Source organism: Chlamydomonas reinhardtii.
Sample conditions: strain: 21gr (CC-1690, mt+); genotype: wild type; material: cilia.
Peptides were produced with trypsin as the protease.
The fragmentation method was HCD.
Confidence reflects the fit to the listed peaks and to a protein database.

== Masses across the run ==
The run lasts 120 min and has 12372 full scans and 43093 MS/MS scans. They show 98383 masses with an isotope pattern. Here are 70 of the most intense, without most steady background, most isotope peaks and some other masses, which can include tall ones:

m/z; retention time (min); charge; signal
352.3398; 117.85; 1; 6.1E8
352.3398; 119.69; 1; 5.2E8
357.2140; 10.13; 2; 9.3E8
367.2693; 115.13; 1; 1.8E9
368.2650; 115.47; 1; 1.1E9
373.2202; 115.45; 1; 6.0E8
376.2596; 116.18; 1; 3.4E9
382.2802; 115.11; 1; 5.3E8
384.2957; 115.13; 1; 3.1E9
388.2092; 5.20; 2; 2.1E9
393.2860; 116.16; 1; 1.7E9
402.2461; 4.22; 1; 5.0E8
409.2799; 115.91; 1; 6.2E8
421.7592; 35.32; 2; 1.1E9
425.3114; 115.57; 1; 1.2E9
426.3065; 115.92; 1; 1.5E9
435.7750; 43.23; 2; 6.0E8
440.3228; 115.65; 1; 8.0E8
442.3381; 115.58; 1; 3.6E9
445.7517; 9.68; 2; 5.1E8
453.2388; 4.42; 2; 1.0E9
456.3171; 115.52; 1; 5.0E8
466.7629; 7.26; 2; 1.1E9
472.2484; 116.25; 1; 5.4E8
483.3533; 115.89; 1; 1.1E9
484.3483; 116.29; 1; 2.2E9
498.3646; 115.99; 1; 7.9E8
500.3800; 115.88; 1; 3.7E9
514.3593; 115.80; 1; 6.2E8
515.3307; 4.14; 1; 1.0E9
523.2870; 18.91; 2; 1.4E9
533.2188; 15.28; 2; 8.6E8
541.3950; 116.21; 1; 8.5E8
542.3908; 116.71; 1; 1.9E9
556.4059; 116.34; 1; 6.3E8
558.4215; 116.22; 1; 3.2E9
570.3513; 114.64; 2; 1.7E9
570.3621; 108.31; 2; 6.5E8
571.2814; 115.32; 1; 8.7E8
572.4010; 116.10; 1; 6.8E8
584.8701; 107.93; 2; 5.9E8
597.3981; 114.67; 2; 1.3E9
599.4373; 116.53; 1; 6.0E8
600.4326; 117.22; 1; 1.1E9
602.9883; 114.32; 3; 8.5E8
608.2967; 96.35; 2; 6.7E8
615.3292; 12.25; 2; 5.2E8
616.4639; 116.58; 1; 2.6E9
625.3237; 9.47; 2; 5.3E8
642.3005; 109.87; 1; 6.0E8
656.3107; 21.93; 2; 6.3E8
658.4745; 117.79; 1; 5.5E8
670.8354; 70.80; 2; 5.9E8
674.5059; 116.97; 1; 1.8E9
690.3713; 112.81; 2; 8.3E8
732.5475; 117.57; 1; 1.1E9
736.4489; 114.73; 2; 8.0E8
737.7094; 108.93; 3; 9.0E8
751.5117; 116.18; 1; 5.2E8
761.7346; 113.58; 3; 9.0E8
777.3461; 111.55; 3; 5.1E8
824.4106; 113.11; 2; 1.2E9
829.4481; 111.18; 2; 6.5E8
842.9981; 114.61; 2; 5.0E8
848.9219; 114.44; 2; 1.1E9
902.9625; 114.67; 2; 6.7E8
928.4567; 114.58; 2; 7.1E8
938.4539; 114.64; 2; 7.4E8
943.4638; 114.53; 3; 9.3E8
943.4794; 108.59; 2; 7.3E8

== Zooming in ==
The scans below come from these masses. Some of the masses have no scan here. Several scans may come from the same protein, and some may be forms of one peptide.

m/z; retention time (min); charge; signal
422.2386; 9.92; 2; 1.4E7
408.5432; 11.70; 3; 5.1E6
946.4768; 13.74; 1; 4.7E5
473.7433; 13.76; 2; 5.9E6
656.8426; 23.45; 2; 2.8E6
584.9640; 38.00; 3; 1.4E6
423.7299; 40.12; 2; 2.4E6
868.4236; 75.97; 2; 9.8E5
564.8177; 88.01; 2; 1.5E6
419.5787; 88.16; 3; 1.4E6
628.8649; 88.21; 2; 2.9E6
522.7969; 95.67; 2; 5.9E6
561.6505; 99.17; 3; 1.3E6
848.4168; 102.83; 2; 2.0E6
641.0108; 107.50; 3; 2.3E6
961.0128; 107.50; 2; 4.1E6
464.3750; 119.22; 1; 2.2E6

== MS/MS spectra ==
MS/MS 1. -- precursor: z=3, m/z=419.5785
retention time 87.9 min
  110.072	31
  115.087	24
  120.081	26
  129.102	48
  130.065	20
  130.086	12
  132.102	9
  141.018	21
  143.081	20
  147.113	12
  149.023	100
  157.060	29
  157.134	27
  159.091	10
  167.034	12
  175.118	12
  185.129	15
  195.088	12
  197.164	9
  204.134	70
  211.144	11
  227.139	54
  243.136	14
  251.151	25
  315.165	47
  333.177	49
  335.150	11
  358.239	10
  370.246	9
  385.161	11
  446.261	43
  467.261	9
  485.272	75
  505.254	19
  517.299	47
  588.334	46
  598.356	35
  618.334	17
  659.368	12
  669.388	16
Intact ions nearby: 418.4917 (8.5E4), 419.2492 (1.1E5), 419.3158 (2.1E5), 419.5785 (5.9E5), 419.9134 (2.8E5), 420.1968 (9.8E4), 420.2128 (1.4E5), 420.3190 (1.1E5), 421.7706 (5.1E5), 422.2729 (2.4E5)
Leading candidate: KLQDLAAALEGK (99%)
Labelled peaks:
  110.072	31 (?)
  115.087	24 (int. AA-CO)
  120.081	26 (?)
  129.102	48 (y1-H2O)
  130.065	20 (?)
  130.086	12 (y1-NH3)
  132.102	9 (?)
  141.018	21 (?)
  143.081	20 (int. AA)
  147.113	12 (y1)
  149.023	100 (?)
  157.060	29 (?)
  157.134	27 (int. LA-CO)
  159.091	10 (?)
  167.034	12 (?)
  175.118	12 (?)
  185.129	15 (int. LA)
  195.088	12 (?)
  197.164	9 (?)
  204.134	70 (y2)
  211.144	11 (?)
  227.139	54 (?)
  243.136	14 (b4^2)
  251.151	25 (?)
  315.165	47 (y3-H2O)
  333.177	49 (y3)
  335.150	11 (?)
  358.239	10 (?)
  370.246	9 (b3)
  385.161	11 (?)
  446.261	43 (y4)
  467.261	9 (b4-H2O)
  485.272	75 (b4)
  505.254	19 (?)
  517.299	47 (y5)
  588.334	46 (y6)
  598.356	35 (b5)
  618.334	17 (?)
  659.368	12 (y7)
  669.388	16 (b6)

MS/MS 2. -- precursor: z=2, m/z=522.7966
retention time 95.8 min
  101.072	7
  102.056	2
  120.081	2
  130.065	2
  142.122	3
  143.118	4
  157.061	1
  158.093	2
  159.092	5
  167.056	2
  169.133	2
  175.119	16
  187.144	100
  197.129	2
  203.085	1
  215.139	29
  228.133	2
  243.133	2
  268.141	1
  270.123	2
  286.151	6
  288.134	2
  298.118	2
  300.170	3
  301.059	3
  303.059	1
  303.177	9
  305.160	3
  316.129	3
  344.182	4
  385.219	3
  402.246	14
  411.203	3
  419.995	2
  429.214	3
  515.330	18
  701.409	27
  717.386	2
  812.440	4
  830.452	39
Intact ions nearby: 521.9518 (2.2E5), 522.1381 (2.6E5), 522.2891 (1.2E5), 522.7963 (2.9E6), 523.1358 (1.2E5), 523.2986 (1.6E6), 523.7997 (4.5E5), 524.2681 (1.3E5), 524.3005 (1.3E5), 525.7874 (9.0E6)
Leading candidate: TLEWLVQR (99%)
Labelled peaks:
  101.072	7 (imm. Q)
  102.056	2 (imm. E)
  120.081	2 (?)
  130.065	2 (?)
  142.122	3 (?)
  143.118	4 (?)
  157.061	1 (?)
  158.093	2 (y1-NH3)
  159.092	5 (imm. W)
  167.056	2 (?)
  169.133	2 (?)
  175.119	16 (y1)
  187.144	100 (a2)
  197.129	2 (b2-H2O)
  203.085	1 (?)
  215.139	29 (b2)
  228.133	2 (int. VQ)
  243.133	2 (int. LE)
  268.141	1 (?)
  270.123	2 (?)
  286.151	6 (y2-NH3)
  288.134	2 (int. EW-CO)
  298.118	2 (int. EW-H2O)
  300.170	3 (int. WL)
  301.059	3 (?)
  303.059	1 (?)
  303.177	9 (y2)
  305.160	3 (?)
  316.129	3 (int. EW)
  344.182	4 (b3)
  385.219	3 (y3-NH3)
  402.246	14 (y3)
  411.203	3 (int. LEW-H2O)
  419.995	2 (?)
  429.214	3 (int. LEW)
  515.330	18 (y4)
  701.409	27 (y5)
  717.386	2 (?)
  812.440	4 (y6-H2O)
  830.452	39 (y6)

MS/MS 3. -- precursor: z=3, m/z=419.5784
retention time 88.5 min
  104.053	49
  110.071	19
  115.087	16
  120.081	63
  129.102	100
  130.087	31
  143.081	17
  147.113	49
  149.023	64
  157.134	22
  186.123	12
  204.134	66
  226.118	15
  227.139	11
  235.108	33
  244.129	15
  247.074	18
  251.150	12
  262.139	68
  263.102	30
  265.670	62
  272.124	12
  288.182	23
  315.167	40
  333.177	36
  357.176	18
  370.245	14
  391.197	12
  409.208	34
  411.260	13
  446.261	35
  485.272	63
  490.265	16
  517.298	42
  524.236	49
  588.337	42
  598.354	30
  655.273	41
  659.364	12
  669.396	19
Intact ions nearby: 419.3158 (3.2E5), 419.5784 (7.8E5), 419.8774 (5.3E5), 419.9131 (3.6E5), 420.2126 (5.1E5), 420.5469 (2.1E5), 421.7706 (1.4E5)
Same precursor as scan 1. Recurring here: scan 1's b5, b6, y1, y2, y3, y4, y5 and y6.
Leading candidate: KLQDLAAALEGK (99%)
Labelled peaks:
  104.053	49 (?)
  110.071	19 (?)
  115.087	16 (?)
  120.081	63 (?)
  129.102	100 (y1-H2O)
  130.087	31 (y1-NH3)
  143.081	17 (?)
  147.113	49 (y1)
  149.023	64 (?)
  157.134	22 (?)
  186.123	12 (y2-H2O)
  204.134	66 (y2)
  226.118	15 (?)
  227.139	11 (?)
  235.108	33 (?)
  244.129	15 (?)
  247.074	18 (?)
  251.150	12 (?)
  262.139	68 (?)
  263.102	30 (?)
  265.670	62 (?)
  272.124	12 (?)
  288.182	23 (?)
  315.167	40 (y3-H2O)
  333.177	36 (y3)
  357.176	18 (int. LQD)
  370.245	14 (b3)
  391.197	12 (?)
  409.208	34 (?)
  411.260	13 (?)
  446.261	35 (y4)
  485.272	63 (b4)
  490.265	16 (?)
  517.298	42 (y5)
  524.236	49 (?)
  588.337	42 (y6)
  598.354	30 (b5)
  655.273	41 (?)
  659.364	12 (?)
  669.396	19 (b6)
Probably co-isolated: VKDFIMDFDK, charge 3, m/z 419.88; its peaks: y2 262.139, y3 409.208, b4 490.265, y4 524.236, y5 655.273

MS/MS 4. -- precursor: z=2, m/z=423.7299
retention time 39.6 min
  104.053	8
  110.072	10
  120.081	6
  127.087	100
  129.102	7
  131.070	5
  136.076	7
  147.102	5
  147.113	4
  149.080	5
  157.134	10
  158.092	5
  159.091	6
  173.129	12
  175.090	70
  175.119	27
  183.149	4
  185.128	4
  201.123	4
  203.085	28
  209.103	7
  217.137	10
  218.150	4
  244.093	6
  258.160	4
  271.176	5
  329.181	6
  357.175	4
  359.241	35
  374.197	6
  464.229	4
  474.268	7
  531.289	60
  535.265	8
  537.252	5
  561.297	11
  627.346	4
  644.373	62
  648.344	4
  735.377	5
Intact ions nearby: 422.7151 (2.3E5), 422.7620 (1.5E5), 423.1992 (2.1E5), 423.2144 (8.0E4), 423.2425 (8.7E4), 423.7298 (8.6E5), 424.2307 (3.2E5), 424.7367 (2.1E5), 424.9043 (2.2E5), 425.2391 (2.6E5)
Leading candidate: AMLGDALR (99%)
Labelled peaks:
  104.053	8 (imm. M)
  110.072	10 (?)
  120.081	6 (?)
  127.087	100 (?)
  129.102	7 (?)
  131.070	5 (?)
  136.076	7 (?)
  147.102	5 (?)
  147.113	4 (?)
  149.080	5 (?)
  157.134	10 (int. AL-CO)
  158.092	5 (y1-NH3)
  159.091	6 (?)
  173.129	12 (?)
  175.090	70 (a2)
  175.119	27 (y1)
  183.149	4 (?)
  185.128	4 (int. AL)
  201.123	4 (?)
  203.085	28 (b2)
  209.103	7 (?)
  217.137	10 (?)
  218.150	4 (?)
  244.093	6 (int. GDA)
  258.160	4 (?)
  271.176	5 (y2-NH3)
  329.181	6 (?)
  357.175	4 (int. LGDA)
  359.241	35 (y3)
  374.197	6 (?)
  464.229	4 (?)
  474.268	7 (y4)
  531.289	60 (y5)
  535.265	8 (?)
  537.252	5 (?)
  561.297	11 (?)
  627.346	4 (y6-NH3)
  644.373	62 (y6)
  648.344	4 (?)
  735.377	5 (?)

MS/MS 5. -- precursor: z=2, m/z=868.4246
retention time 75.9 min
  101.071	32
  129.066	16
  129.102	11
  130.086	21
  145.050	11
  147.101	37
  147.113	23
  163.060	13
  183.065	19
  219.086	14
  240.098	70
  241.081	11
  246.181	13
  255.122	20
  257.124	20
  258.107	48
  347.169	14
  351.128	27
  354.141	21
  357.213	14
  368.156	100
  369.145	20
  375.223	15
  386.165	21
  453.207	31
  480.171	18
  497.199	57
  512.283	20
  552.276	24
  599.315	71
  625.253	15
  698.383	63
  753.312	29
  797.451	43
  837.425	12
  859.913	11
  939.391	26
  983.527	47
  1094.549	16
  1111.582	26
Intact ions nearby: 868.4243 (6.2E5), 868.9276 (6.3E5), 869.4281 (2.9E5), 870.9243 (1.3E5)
Leading candidate: (pyro)-QQQEQQWVVSHEVK (99%)
Labelled peaks:
  101.071	32 (imm. Q)
  129.066	16 (?)
  129.102	11 (y1-H2O)
  130.086	21 (y1-NH3)
  145.050	11 (?)
  147.101	37 (?)
  147.113	23 (y1)
  163.060	13 (?)
  183.065	19 (?)
  219.086	14 (?)
  240.098	70 (b2)
  241.081	11 (?)
  246.181	13 (y2)
  255.122	20 (?)
  257.124	20 (int. QQ)
  258.107	48 (int. QE)
  347.169	14 (?)
  351.128	27 (b3-NH3)
  354.141	21 (int. SHE)
  357.213	14 (y3-H2O)
  368.156	100 (b3)
  369.145	20 (?)
  375.223	15 (y3)
  386.165	21 (int. QQE)
  453.207	31 (int. VSHE)
  480.171	18 (b4-NH3)
  497.199	57 (b4)
  512.283	20 (y4)
  552.276	24 (?)
  599.315	71 (y5)
  625.253	15 (b5)
  698.383	63 (y6)
  753.312	29 (b6)
  797.451	43 (y7)
  837.425	12 (?)
  859.913	11 (p-NH3^2)
  939.391	26 (b7)
  983.527	47 (y8)
  1094.549	16 (?)
  1111.582	26 (y9)

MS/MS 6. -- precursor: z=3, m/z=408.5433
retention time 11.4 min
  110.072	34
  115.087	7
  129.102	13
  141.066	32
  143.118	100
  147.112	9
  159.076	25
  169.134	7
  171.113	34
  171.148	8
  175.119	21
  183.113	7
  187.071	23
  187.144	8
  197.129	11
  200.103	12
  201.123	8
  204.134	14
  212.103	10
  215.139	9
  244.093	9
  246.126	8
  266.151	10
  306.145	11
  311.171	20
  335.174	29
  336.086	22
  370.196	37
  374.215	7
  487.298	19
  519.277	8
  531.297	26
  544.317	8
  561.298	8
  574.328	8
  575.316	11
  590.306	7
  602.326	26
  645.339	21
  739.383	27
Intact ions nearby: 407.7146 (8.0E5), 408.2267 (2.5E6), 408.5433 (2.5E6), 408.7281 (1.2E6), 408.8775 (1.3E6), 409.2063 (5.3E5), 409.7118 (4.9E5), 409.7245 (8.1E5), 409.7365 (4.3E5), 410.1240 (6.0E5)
Leading candidate: ADAGAVHDLQAR (99%)
Labelled peaks:
  110.072	34 (imm. H)
  115.087	7 (?)
  129.102	13 (?)
  141.066	32 (?)
  143.118	100 (?)
  147.112	9 (?)
  159.076	25 (a2)
  169.134	7 (?)
  171.113	34 (?)
  171.148	8 (?)
  175.119	21 (y1)
  183.113	7 (?)
  187.071	23 (b2)
  187.144	8 (?)
  197.129	11 (?)
  200.103	12 (int. AGA)
  201.123	8 (?)
  204.134	14 (?)
  212.103	10 (?)
  215.139	9 (?)
  244.093	9 (int. DAG)
  246.126	8 (?)
  266.151	10 (?)
  306.145	11 (?)
  311.171	20 (?)
  335.174	29 (?)
  336.086	22 (?)
  370.196	37 (y6^2)
  374.215	7 (y3)
  487.298	19 (y4)
  519.277	8 (y10^2)
  531.297	26 (?)
  544.317	8 (?)
  561.298	8 (?)
  574.328	8 (?)
  575.316	11 (?)
  590.306	7 (?)
  602.326	26 (y5)
  645.339	21 (?)
  739.383	27 (y6)

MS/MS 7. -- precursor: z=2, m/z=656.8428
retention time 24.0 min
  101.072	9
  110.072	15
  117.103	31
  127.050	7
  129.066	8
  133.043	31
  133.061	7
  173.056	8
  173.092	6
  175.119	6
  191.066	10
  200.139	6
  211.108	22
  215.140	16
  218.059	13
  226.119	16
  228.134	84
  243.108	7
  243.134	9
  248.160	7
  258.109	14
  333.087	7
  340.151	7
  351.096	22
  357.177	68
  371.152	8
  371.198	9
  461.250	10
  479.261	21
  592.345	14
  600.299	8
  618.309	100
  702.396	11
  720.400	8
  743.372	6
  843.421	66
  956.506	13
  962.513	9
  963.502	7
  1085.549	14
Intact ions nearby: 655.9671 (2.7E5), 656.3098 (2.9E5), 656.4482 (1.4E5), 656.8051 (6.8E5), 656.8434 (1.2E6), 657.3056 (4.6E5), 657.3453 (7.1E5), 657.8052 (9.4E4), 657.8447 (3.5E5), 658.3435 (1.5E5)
Leading candidate: VQELPQPGSETK (90%)
Labelled peaks:
  101.072	9 (imm. Q)
  110.072	15 (?)
  117.103	31 (?)
  127.050	7 (?)
  129.066	8 (?)
  133.043	31 (?)
  133.061	7 (?)
  173.056	8 (?)
  173.092	6 (?)
  175.119	6 (?)
  191.066	10 (?)
  200.139	6 (a2)
  211.108	22 (b2-NH3)
  215.140	16 (int. EL-CO)
  218.059	13 (?)
  226.119	16 (int. PQ)
  228.134	84 (b2)
  243.108	7 (?)
  243.134	9 (int. EL)
  248.160	7 (y2)
  258.109	14 (int. QE)
  333.087	7 (?)
  340.151	7 (b3-NH3)
  351.096	22 (?)
  357.177	68 (b3)
  371.152	8 (?)
  371.198	9 (?)
  461.250	10 (?)
  479.261	21 (?)
  592.345	14 (?)
  600.299	8 (y6-H2O)
  618.309	100 (y6)
  702.396	11 (?)
  720.400	8 (?)
  743.372	6 (?)
  843.421	66 (y8)
  956.506	13 (y9)
  962.513	9 (?)
  963.502	7 (?)
  1085.549	14 (y10)

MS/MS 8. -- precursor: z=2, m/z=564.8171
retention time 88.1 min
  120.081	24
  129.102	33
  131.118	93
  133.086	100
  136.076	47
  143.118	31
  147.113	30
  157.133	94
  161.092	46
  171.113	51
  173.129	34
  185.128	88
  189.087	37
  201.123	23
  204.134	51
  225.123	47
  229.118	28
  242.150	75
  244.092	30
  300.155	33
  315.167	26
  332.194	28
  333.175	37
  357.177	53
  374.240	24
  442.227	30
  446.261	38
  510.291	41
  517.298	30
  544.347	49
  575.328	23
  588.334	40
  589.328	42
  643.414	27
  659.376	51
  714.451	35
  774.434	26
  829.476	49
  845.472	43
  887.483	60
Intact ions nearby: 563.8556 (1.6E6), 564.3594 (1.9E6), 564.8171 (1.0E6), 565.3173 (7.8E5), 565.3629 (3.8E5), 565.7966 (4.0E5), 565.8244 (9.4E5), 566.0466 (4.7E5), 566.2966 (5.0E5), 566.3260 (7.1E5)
Against scan 3, the neutral mass is about 128.09 Da lighter. Shared peaks include scan 3's y1, y2, y3, y4, y5 and y6. Shifted by that mass: that scan's b3 to 242.150 (b2 here), b4 to 357.177 (b3 here).
Leading candidate: LQDLAAALEGK (99%)
Labelled peaks:
  120.081	24 (?)
  129.102	33 (y1-H2O)
  131.118	93 (?)
  133.086	100 (?)
  136.076	47 (?)
  143.118	31 (?)
  147.113	30 (y1)
  157.133	94 (?)
  161.092	46 (?)
  171.113	51 (?)
  173.129	34 (?)
  185.128	88 (?)
  189.087	37 (?)
  201.123	23 (?)
  204.134	51 (y2)
  225.123	47 (b2-NH3)
  229.118	28 (?)
  242.150	75 (b2)
  244.092	30 (?)
  300.155	33 (int. DLA)
  315.167	26 (y3-H2O)
  332.194	28 (?)
  333.175	37 (y3)
  357.177	53 (b3)
  374.240	24 (?)
  442.227	30 (?)
  446.261	38 (y4)
  510.291	41 (?)
  517.298	30 (y5)
  544.347	49 (?)
  575.328	23 (?)
  588.334	40 (y6)
  589.328	42 (?)
  643.414	27 (?)
  659.376	51 (y7)
  714.451	35 (?)
  774.434	26 (?)
  829.476	49 (?)
  845.472	43 (?)
  887.483	60 (y9)

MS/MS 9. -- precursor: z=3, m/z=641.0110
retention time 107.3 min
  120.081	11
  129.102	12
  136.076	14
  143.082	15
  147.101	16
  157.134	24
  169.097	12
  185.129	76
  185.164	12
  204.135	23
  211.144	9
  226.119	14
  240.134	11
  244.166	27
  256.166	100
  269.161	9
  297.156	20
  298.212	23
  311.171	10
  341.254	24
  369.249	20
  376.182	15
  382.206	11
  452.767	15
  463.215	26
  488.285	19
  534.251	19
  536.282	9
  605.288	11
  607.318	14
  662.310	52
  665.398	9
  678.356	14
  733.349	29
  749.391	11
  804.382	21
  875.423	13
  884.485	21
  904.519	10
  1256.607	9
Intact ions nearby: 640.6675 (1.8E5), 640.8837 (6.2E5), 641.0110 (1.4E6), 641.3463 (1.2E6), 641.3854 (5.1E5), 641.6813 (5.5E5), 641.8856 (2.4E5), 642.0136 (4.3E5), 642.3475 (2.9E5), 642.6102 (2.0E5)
Leading candidate: IAALPAGAPAAAAAAAGAASGDGK (99%)
Labelled peaks:
  120.081	11 (?)
  129.102	12 (y1-H2O)
  136.076	14 (?)
  143.082	15 (int. AA)
  147.101	16 (?)
  157.134	24 (a2)
  169.097	12 (int. PA)
  185.129	76 (b2)
  185.164	12 (?)
  204.135	23 (y2)
  211.144	9 (int. LP)
  226.119	14 (int. PAG)
  240.134	11 (int. APA)
  244.166	27 (?)
  256.166	100 (b3)
  269.161	9 (?)
  297.156	20 (int. PAGA)
  298.212	23 (?)
  311.171	10 (int. APAA)
  341.254	24 (a4)
  369.249	20 (b4)
  376.182	15 (y4)
  382.206	11 (int. PAAAA)
  452.767	15 (?)
  463.215	26 (y5)
  488.285	19 (?)
  534.251	19 (y6)
  536.282	9 (?)
  605.288	11 (y7)
  607.318	14 (?)
  662.310	52 (y8)
  665.398	9 (b8)
  678.356	14 (?)
  733.349	29 (y9)
  749.391	11 (?)
  804.382	21 (y10)
  875.423	13 (y11)
  884.485	21 (?)
  904.519	10 (b11)
  1256.607	9 (?)

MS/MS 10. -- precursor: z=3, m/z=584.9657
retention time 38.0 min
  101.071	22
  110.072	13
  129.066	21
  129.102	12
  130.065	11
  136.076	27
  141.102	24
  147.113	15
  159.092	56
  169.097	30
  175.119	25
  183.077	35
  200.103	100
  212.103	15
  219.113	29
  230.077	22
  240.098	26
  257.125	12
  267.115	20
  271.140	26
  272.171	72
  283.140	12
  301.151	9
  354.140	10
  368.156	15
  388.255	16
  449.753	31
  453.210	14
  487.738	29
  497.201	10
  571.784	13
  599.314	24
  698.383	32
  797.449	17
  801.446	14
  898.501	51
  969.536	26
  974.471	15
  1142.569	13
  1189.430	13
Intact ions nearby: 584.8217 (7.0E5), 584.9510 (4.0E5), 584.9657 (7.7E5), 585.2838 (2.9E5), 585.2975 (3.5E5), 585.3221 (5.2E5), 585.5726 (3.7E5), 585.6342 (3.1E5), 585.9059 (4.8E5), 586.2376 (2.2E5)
Against scan 5, this peptide measures about 17.04 Da heavier. Recurring here: that scan's y1, y5, y6 and y7.
Leading candidate: QQQEQQWVVSHEVK (90%)
Labelled peaks:
  101.071	22 (a1)
  110.072	13 (imm. H)
  129.066	21 (?)
  129.102	12 (y1-H2O)
  130.065	11 (?)
  136.076	27 (?)
  141.102	24 (?)
  147.113	15 (y1)
  159.092	56 (imm. W)
  169.097	30 (?)
  175.119	25 (?)
  183.077	35 (?)
  200.103	100 (?)
  212.103	15 (?)
  219.113	29 (?)
  230.077	22 (?)
  240.098	26 (b2-NH3)
  257.125	12 (b2)
  267.115	20 (?)
  271.140	26 (?)
  272.171	72 (?)
  283.140	12 (?)
  301.151	9 (?)
  354.140	10 (int. SHE)
  368.156	15 (b3-NH3)
  388.255	16 (?)
  449.753	31 (?)
  453.210	14 (int. VSHE)
  487.738	29 (?)
  497.201	10 (b4-NH3)
  571.784	13 (?)
  599.314	24 (y5)
  698.383	32 (y6)
  797.449	17 (y7)
  801.446	14 (?)
  898.501	51 (?)
  969.536	26 (?)
  974.471	15 (?)
  1142.569	13 (?)
  1189.430	13 (?)

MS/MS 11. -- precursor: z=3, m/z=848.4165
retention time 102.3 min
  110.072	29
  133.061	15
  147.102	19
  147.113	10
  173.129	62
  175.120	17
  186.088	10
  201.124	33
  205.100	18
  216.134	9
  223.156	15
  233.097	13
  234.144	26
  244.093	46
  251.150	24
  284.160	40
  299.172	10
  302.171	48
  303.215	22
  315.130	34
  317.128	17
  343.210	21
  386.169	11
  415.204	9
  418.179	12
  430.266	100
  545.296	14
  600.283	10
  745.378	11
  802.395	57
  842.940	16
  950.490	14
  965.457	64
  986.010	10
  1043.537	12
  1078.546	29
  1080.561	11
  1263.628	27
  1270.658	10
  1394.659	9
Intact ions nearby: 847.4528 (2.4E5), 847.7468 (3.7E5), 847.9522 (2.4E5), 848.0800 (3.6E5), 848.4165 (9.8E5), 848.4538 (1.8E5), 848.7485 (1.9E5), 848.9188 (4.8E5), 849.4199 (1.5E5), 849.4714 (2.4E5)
Leading candidate: DQAAADAGTGPGSAAEQAAALGELDKR picked at isotope +2 (55%); alternatively something else (45%)
Labelled peaks:
  110.072	29 (?)
  133.061	15 (?)
  147.102	19 (?)
  147.113	10 (?)
  173.129	62 (?)
  175.120	17 (y1)
  186.088	10 (?)
  201.124	33 (?)
  205.100	18 (?)
  216.134	9 (?)
  223.156	15 (?)
  233.097	13 (?)
  234.144	26 (?)
  244.093	46 (b2)
  251.150	24 (?)
  284.160	40 (?)
  299.172	10 (?)
  302.171	48 (?)
  303.215	22 (y2)
  315.130	34 (b3)
  317.128	17 (?)
  343.210	21 (?)
  386.169	11 (b4)
  415.204	9 (?)
  418.179	12 (?)
  430.266	100 (?)
  545.296	14 (?)
  600.283	10 (?)
  745.378	11 (?)
  802.395	57 (?)
  842.940	16 (?)
  950.490	14 (?)
  965.457	64 (?)
  986.010	10 (?)
  1043.537	12 (?)
  1078.546	29 (y23^2)
  1080.561	11 (?)
  1263.628	27 (?)
  1270.658	10 (?)
  1394.659	9 (?)

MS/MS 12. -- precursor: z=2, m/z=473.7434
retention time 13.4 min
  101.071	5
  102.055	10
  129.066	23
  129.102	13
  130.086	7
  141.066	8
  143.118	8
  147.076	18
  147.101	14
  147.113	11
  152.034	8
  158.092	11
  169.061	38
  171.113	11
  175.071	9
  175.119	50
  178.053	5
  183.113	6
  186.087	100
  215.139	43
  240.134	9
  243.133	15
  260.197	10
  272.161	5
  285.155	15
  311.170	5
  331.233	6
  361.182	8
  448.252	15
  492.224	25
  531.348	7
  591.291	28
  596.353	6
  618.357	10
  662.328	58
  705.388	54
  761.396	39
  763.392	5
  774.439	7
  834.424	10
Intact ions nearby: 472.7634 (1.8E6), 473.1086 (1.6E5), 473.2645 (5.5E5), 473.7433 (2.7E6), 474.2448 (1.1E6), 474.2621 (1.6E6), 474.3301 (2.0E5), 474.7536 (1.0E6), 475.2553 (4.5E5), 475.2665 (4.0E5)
Leading candidate: GQVAVMADR (99%)
Labelled peaks:
  101.071	5 (imm. Q)
  102.055	10 (?)
  129.066	23 (?)
  129.102	13 (?)
  130.086	7 (?)
  141.066	8 (?)
  143.118	8 (int. VA-CO)
  147.076	18 (?)
  147.101	14 (?)
  147.113	11 (?)
  152.034	8 (?)
  158.092	11 (a2)
  169.061	38 (b2-NH3)
  171.113	11 (int. VA)
  175.071	9 (?)
  175.119	50 (y1)
  178.053	5 (?)
  183.113	6 (?)
  186.087	100 (b2)
  215.139	43 (?)
  240.134	9 (?)
  243.133	15 (?)
  260.197	10 (?)
  272.161	5 (?)
  285.155	15 (b3)
  311.170	5 (?)
  331.233	6 (?)
  361.182	8 (y3)
  448.252	15 (?)
  492.224	25 (y4)
  531.348	7 (?)
  591.291	28 (y5)
  596.353	6 (?)
  618.357	10 (?)
  662.328	58 (y6)
  705.388	54 (?)
  761.396	39 (y7)
  763.392	5 (?)
  774.439	7 (?)
  834.424	10 (?)

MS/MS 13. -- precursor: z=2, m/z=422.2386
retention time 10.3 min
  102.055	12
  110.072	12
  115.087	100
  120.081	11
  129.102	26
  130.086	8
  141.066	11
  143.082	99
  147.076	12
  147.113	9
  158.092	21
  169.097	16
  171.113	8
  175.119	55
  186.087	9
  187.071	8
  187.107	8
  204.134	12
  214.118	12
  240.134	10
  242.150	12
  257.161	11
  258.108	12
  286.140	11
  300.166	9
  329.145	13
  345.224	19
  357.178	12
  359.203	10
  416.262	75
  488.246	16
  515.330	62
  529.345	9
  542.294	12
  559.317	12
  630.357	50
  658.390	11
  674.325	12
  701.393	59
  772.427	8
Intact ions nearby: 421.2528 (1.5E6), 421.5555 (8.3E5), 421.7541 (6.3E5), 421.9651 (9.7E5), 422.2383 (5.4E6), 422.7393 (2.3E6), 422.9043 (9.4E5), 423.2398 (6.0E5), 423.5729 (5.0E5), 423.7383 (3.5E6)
Leading candidate: AAADVAAVR (99%)
Labelled peaks:
  102.055	12 (?)
  110.072	12 (?)
  115.087	100 (a2)
  120.081	11 (?)
  129.102	26 (?)
  130.086	8 (?)
  141.066	11 (?)
  143.082	99 (b2)
  147.076	12 (?)
  147.113	9 (?)
  158.092	21 (y1-NH3)
  169.097	16 (?)
  171.113	8 (int. VA)
  175.119	55 (y1)
  186.087	9 (?)
  187.071	8 (int. AD)
  187.107	8 (?)
  204.134	12 (?)
  214.118	12 (b3)
  240.134	10 (?)
  242.150	12 (int. VAA)
  257.161	11 (y2-NH3)
  258.108	12 (int. AAD)
  286.140	11 (int. ADV)
  300.166	9 (?)
  329.145	13 (b4)
  345.224	19 (y3)
  357.178	12 (int. AADV)
  359.203	10 (?)
  416.262	75 (y4)
  488.246	16 (?)
  515.330	62 (y5)
  529.345	9 (?)
  542.294	12 (?)
  559.317	12 (?)
  630.357	50 (y6)
  658.390	11 (?)
  674.325	12 (?)
  701.393	59 (y7)
  772.427	8 (y8)

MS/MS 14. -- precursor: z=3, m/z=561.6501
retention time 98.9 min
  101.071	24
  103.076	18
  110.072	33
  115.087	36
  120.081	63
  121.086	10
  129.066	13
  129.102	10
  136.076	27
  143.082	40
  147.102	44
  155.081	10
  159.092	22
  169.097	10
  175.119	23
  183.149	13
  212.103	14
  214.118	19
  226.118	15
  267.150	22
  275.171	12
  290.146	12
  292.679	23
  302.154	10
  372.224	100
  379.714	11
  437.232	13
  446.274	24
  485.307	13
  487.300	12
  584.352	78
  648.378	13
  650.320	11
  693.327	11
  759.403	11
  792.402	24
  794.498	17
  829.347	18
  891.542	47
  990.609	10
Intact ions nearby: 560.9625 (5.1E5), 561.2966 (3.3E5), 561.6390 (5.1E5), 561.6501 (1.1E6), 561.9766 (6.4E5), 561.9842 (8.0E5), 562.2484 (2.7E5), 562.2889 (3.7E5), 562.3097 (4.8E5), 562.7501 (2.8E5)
Leading candidate: AAAAN(deam)GHVVPPLPAQLR (90%)
Labelled peaks:
  101.071	24 (imm. Q)
  103.076	18 (?)
  110.072	33 (imm. H)
  115.087	36 (a2)
  120.081	63 (?)
  121.086	10 (?)
  129.066	13 (?)
  129.102	10 (?)
  136.076	27 (?)
  143.082	40 (b2)
  147.102	44 (?)
  155.081	10 (?)
  159.092	22 (?)
  169.097	10 (int. PA)
  175.119	23 (y1)
  183.149	13 (?)
  212.103	14 (?)
  214.118	19 (b3)
  226.118	15 (?)
  267.150	22 (?)
  275.171	12 (?)
  290.146	12 (?)
  292.679	23 (y5^2)
  302.154	10 (?)
  372.224	100 (?)
  379.714	11 (?)
  437.232	13 (?)
  446.274	24 (y8^2)
  485.307	13 (?)
  487.300	12 (y4)
  584.352	78 (y5)
  648.378	13 (?)
  650.320	11 (?)
  693.327	11 (b8)
  759.403	11 (?)
  792.402	24 (b9)
  794.498	17 (?)
  829.347	18 (?)
  891.542	47 (y8)
  990.609	10 (y9)

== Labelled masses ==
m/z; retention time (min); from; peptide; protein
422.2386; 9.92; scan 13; AAADVAAVR; Uncharacterized protein (A8IFZ1)
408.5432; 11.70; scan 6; ADAGAVHDLQAR; Uncharacterized protein (A8IFZ1)
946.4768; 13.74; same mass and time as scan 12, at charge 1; GQVAVMADR; Uncharacterized protein (A8IFZ1)
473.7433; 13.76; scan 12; GQVAVMADR; Uncharacterized protein (A8IFZ1)
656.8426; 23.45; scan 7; VQELPQPGSETK; Uncharacterized protein (A8IFZ1)
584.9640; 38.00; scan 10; QQQEQQWVVSHEVK; Uncharacterized protein (A8IFZ1)
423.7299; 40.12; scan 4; AMLGDALR; Uncharacterized protein (A8IFZ1)
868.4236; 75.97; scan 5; (pyro)-QQQEQQWVVSHEVK; Uncharacterized protein (A8IFZ1)
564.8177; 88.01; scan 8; LQDLAAALEGK; Uncharacterized protein (A8IFZ1)
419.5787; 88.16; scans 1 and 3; KLQDLAAALEGK; Uncharacterized protein (A8IFZ1)
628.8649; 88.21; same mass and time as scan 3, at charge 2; KLQDLAAALEGK; Uncharacterized protein (A8IFZ1)
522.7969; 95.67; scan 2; TLEWLVQR; Uncharacterized protein (A8IFZ1)
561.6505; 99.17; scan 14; AAAAN(deam)GHVVPPLPAQLR; Uncharacterized protein (A8IFZ1)
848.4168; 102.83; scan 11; DQAAADAGTGPGSAAEQAAALGELDKR picked at isotope +2 (uncertain); Uncharacterized protein (A8IFZ1), if the peptide is right
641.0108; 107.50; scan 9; IAALPAGAPAAAAAAAGAASGDGK; Uncharacterized protein (A8IFZ1)
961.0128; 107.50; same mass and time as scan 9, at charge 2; IAALPAGAPAAAAAAAGAASGDGK; Uncharacterized protein (A8IFZ1)
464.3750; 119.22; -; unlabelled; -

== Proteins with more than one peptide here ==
- Scans 1, 2, 3, 4, 5, 6, 7, 8, 9, 10, 12, 13 and 14: 11 peptides of Uncharacterized protein (CHLRE_03g161550v5, A8IFZ1). These scans cover residues 24-43, 250-267, 393-462 and 504-520 of its 1122 residues. Scan 11 may belong here too.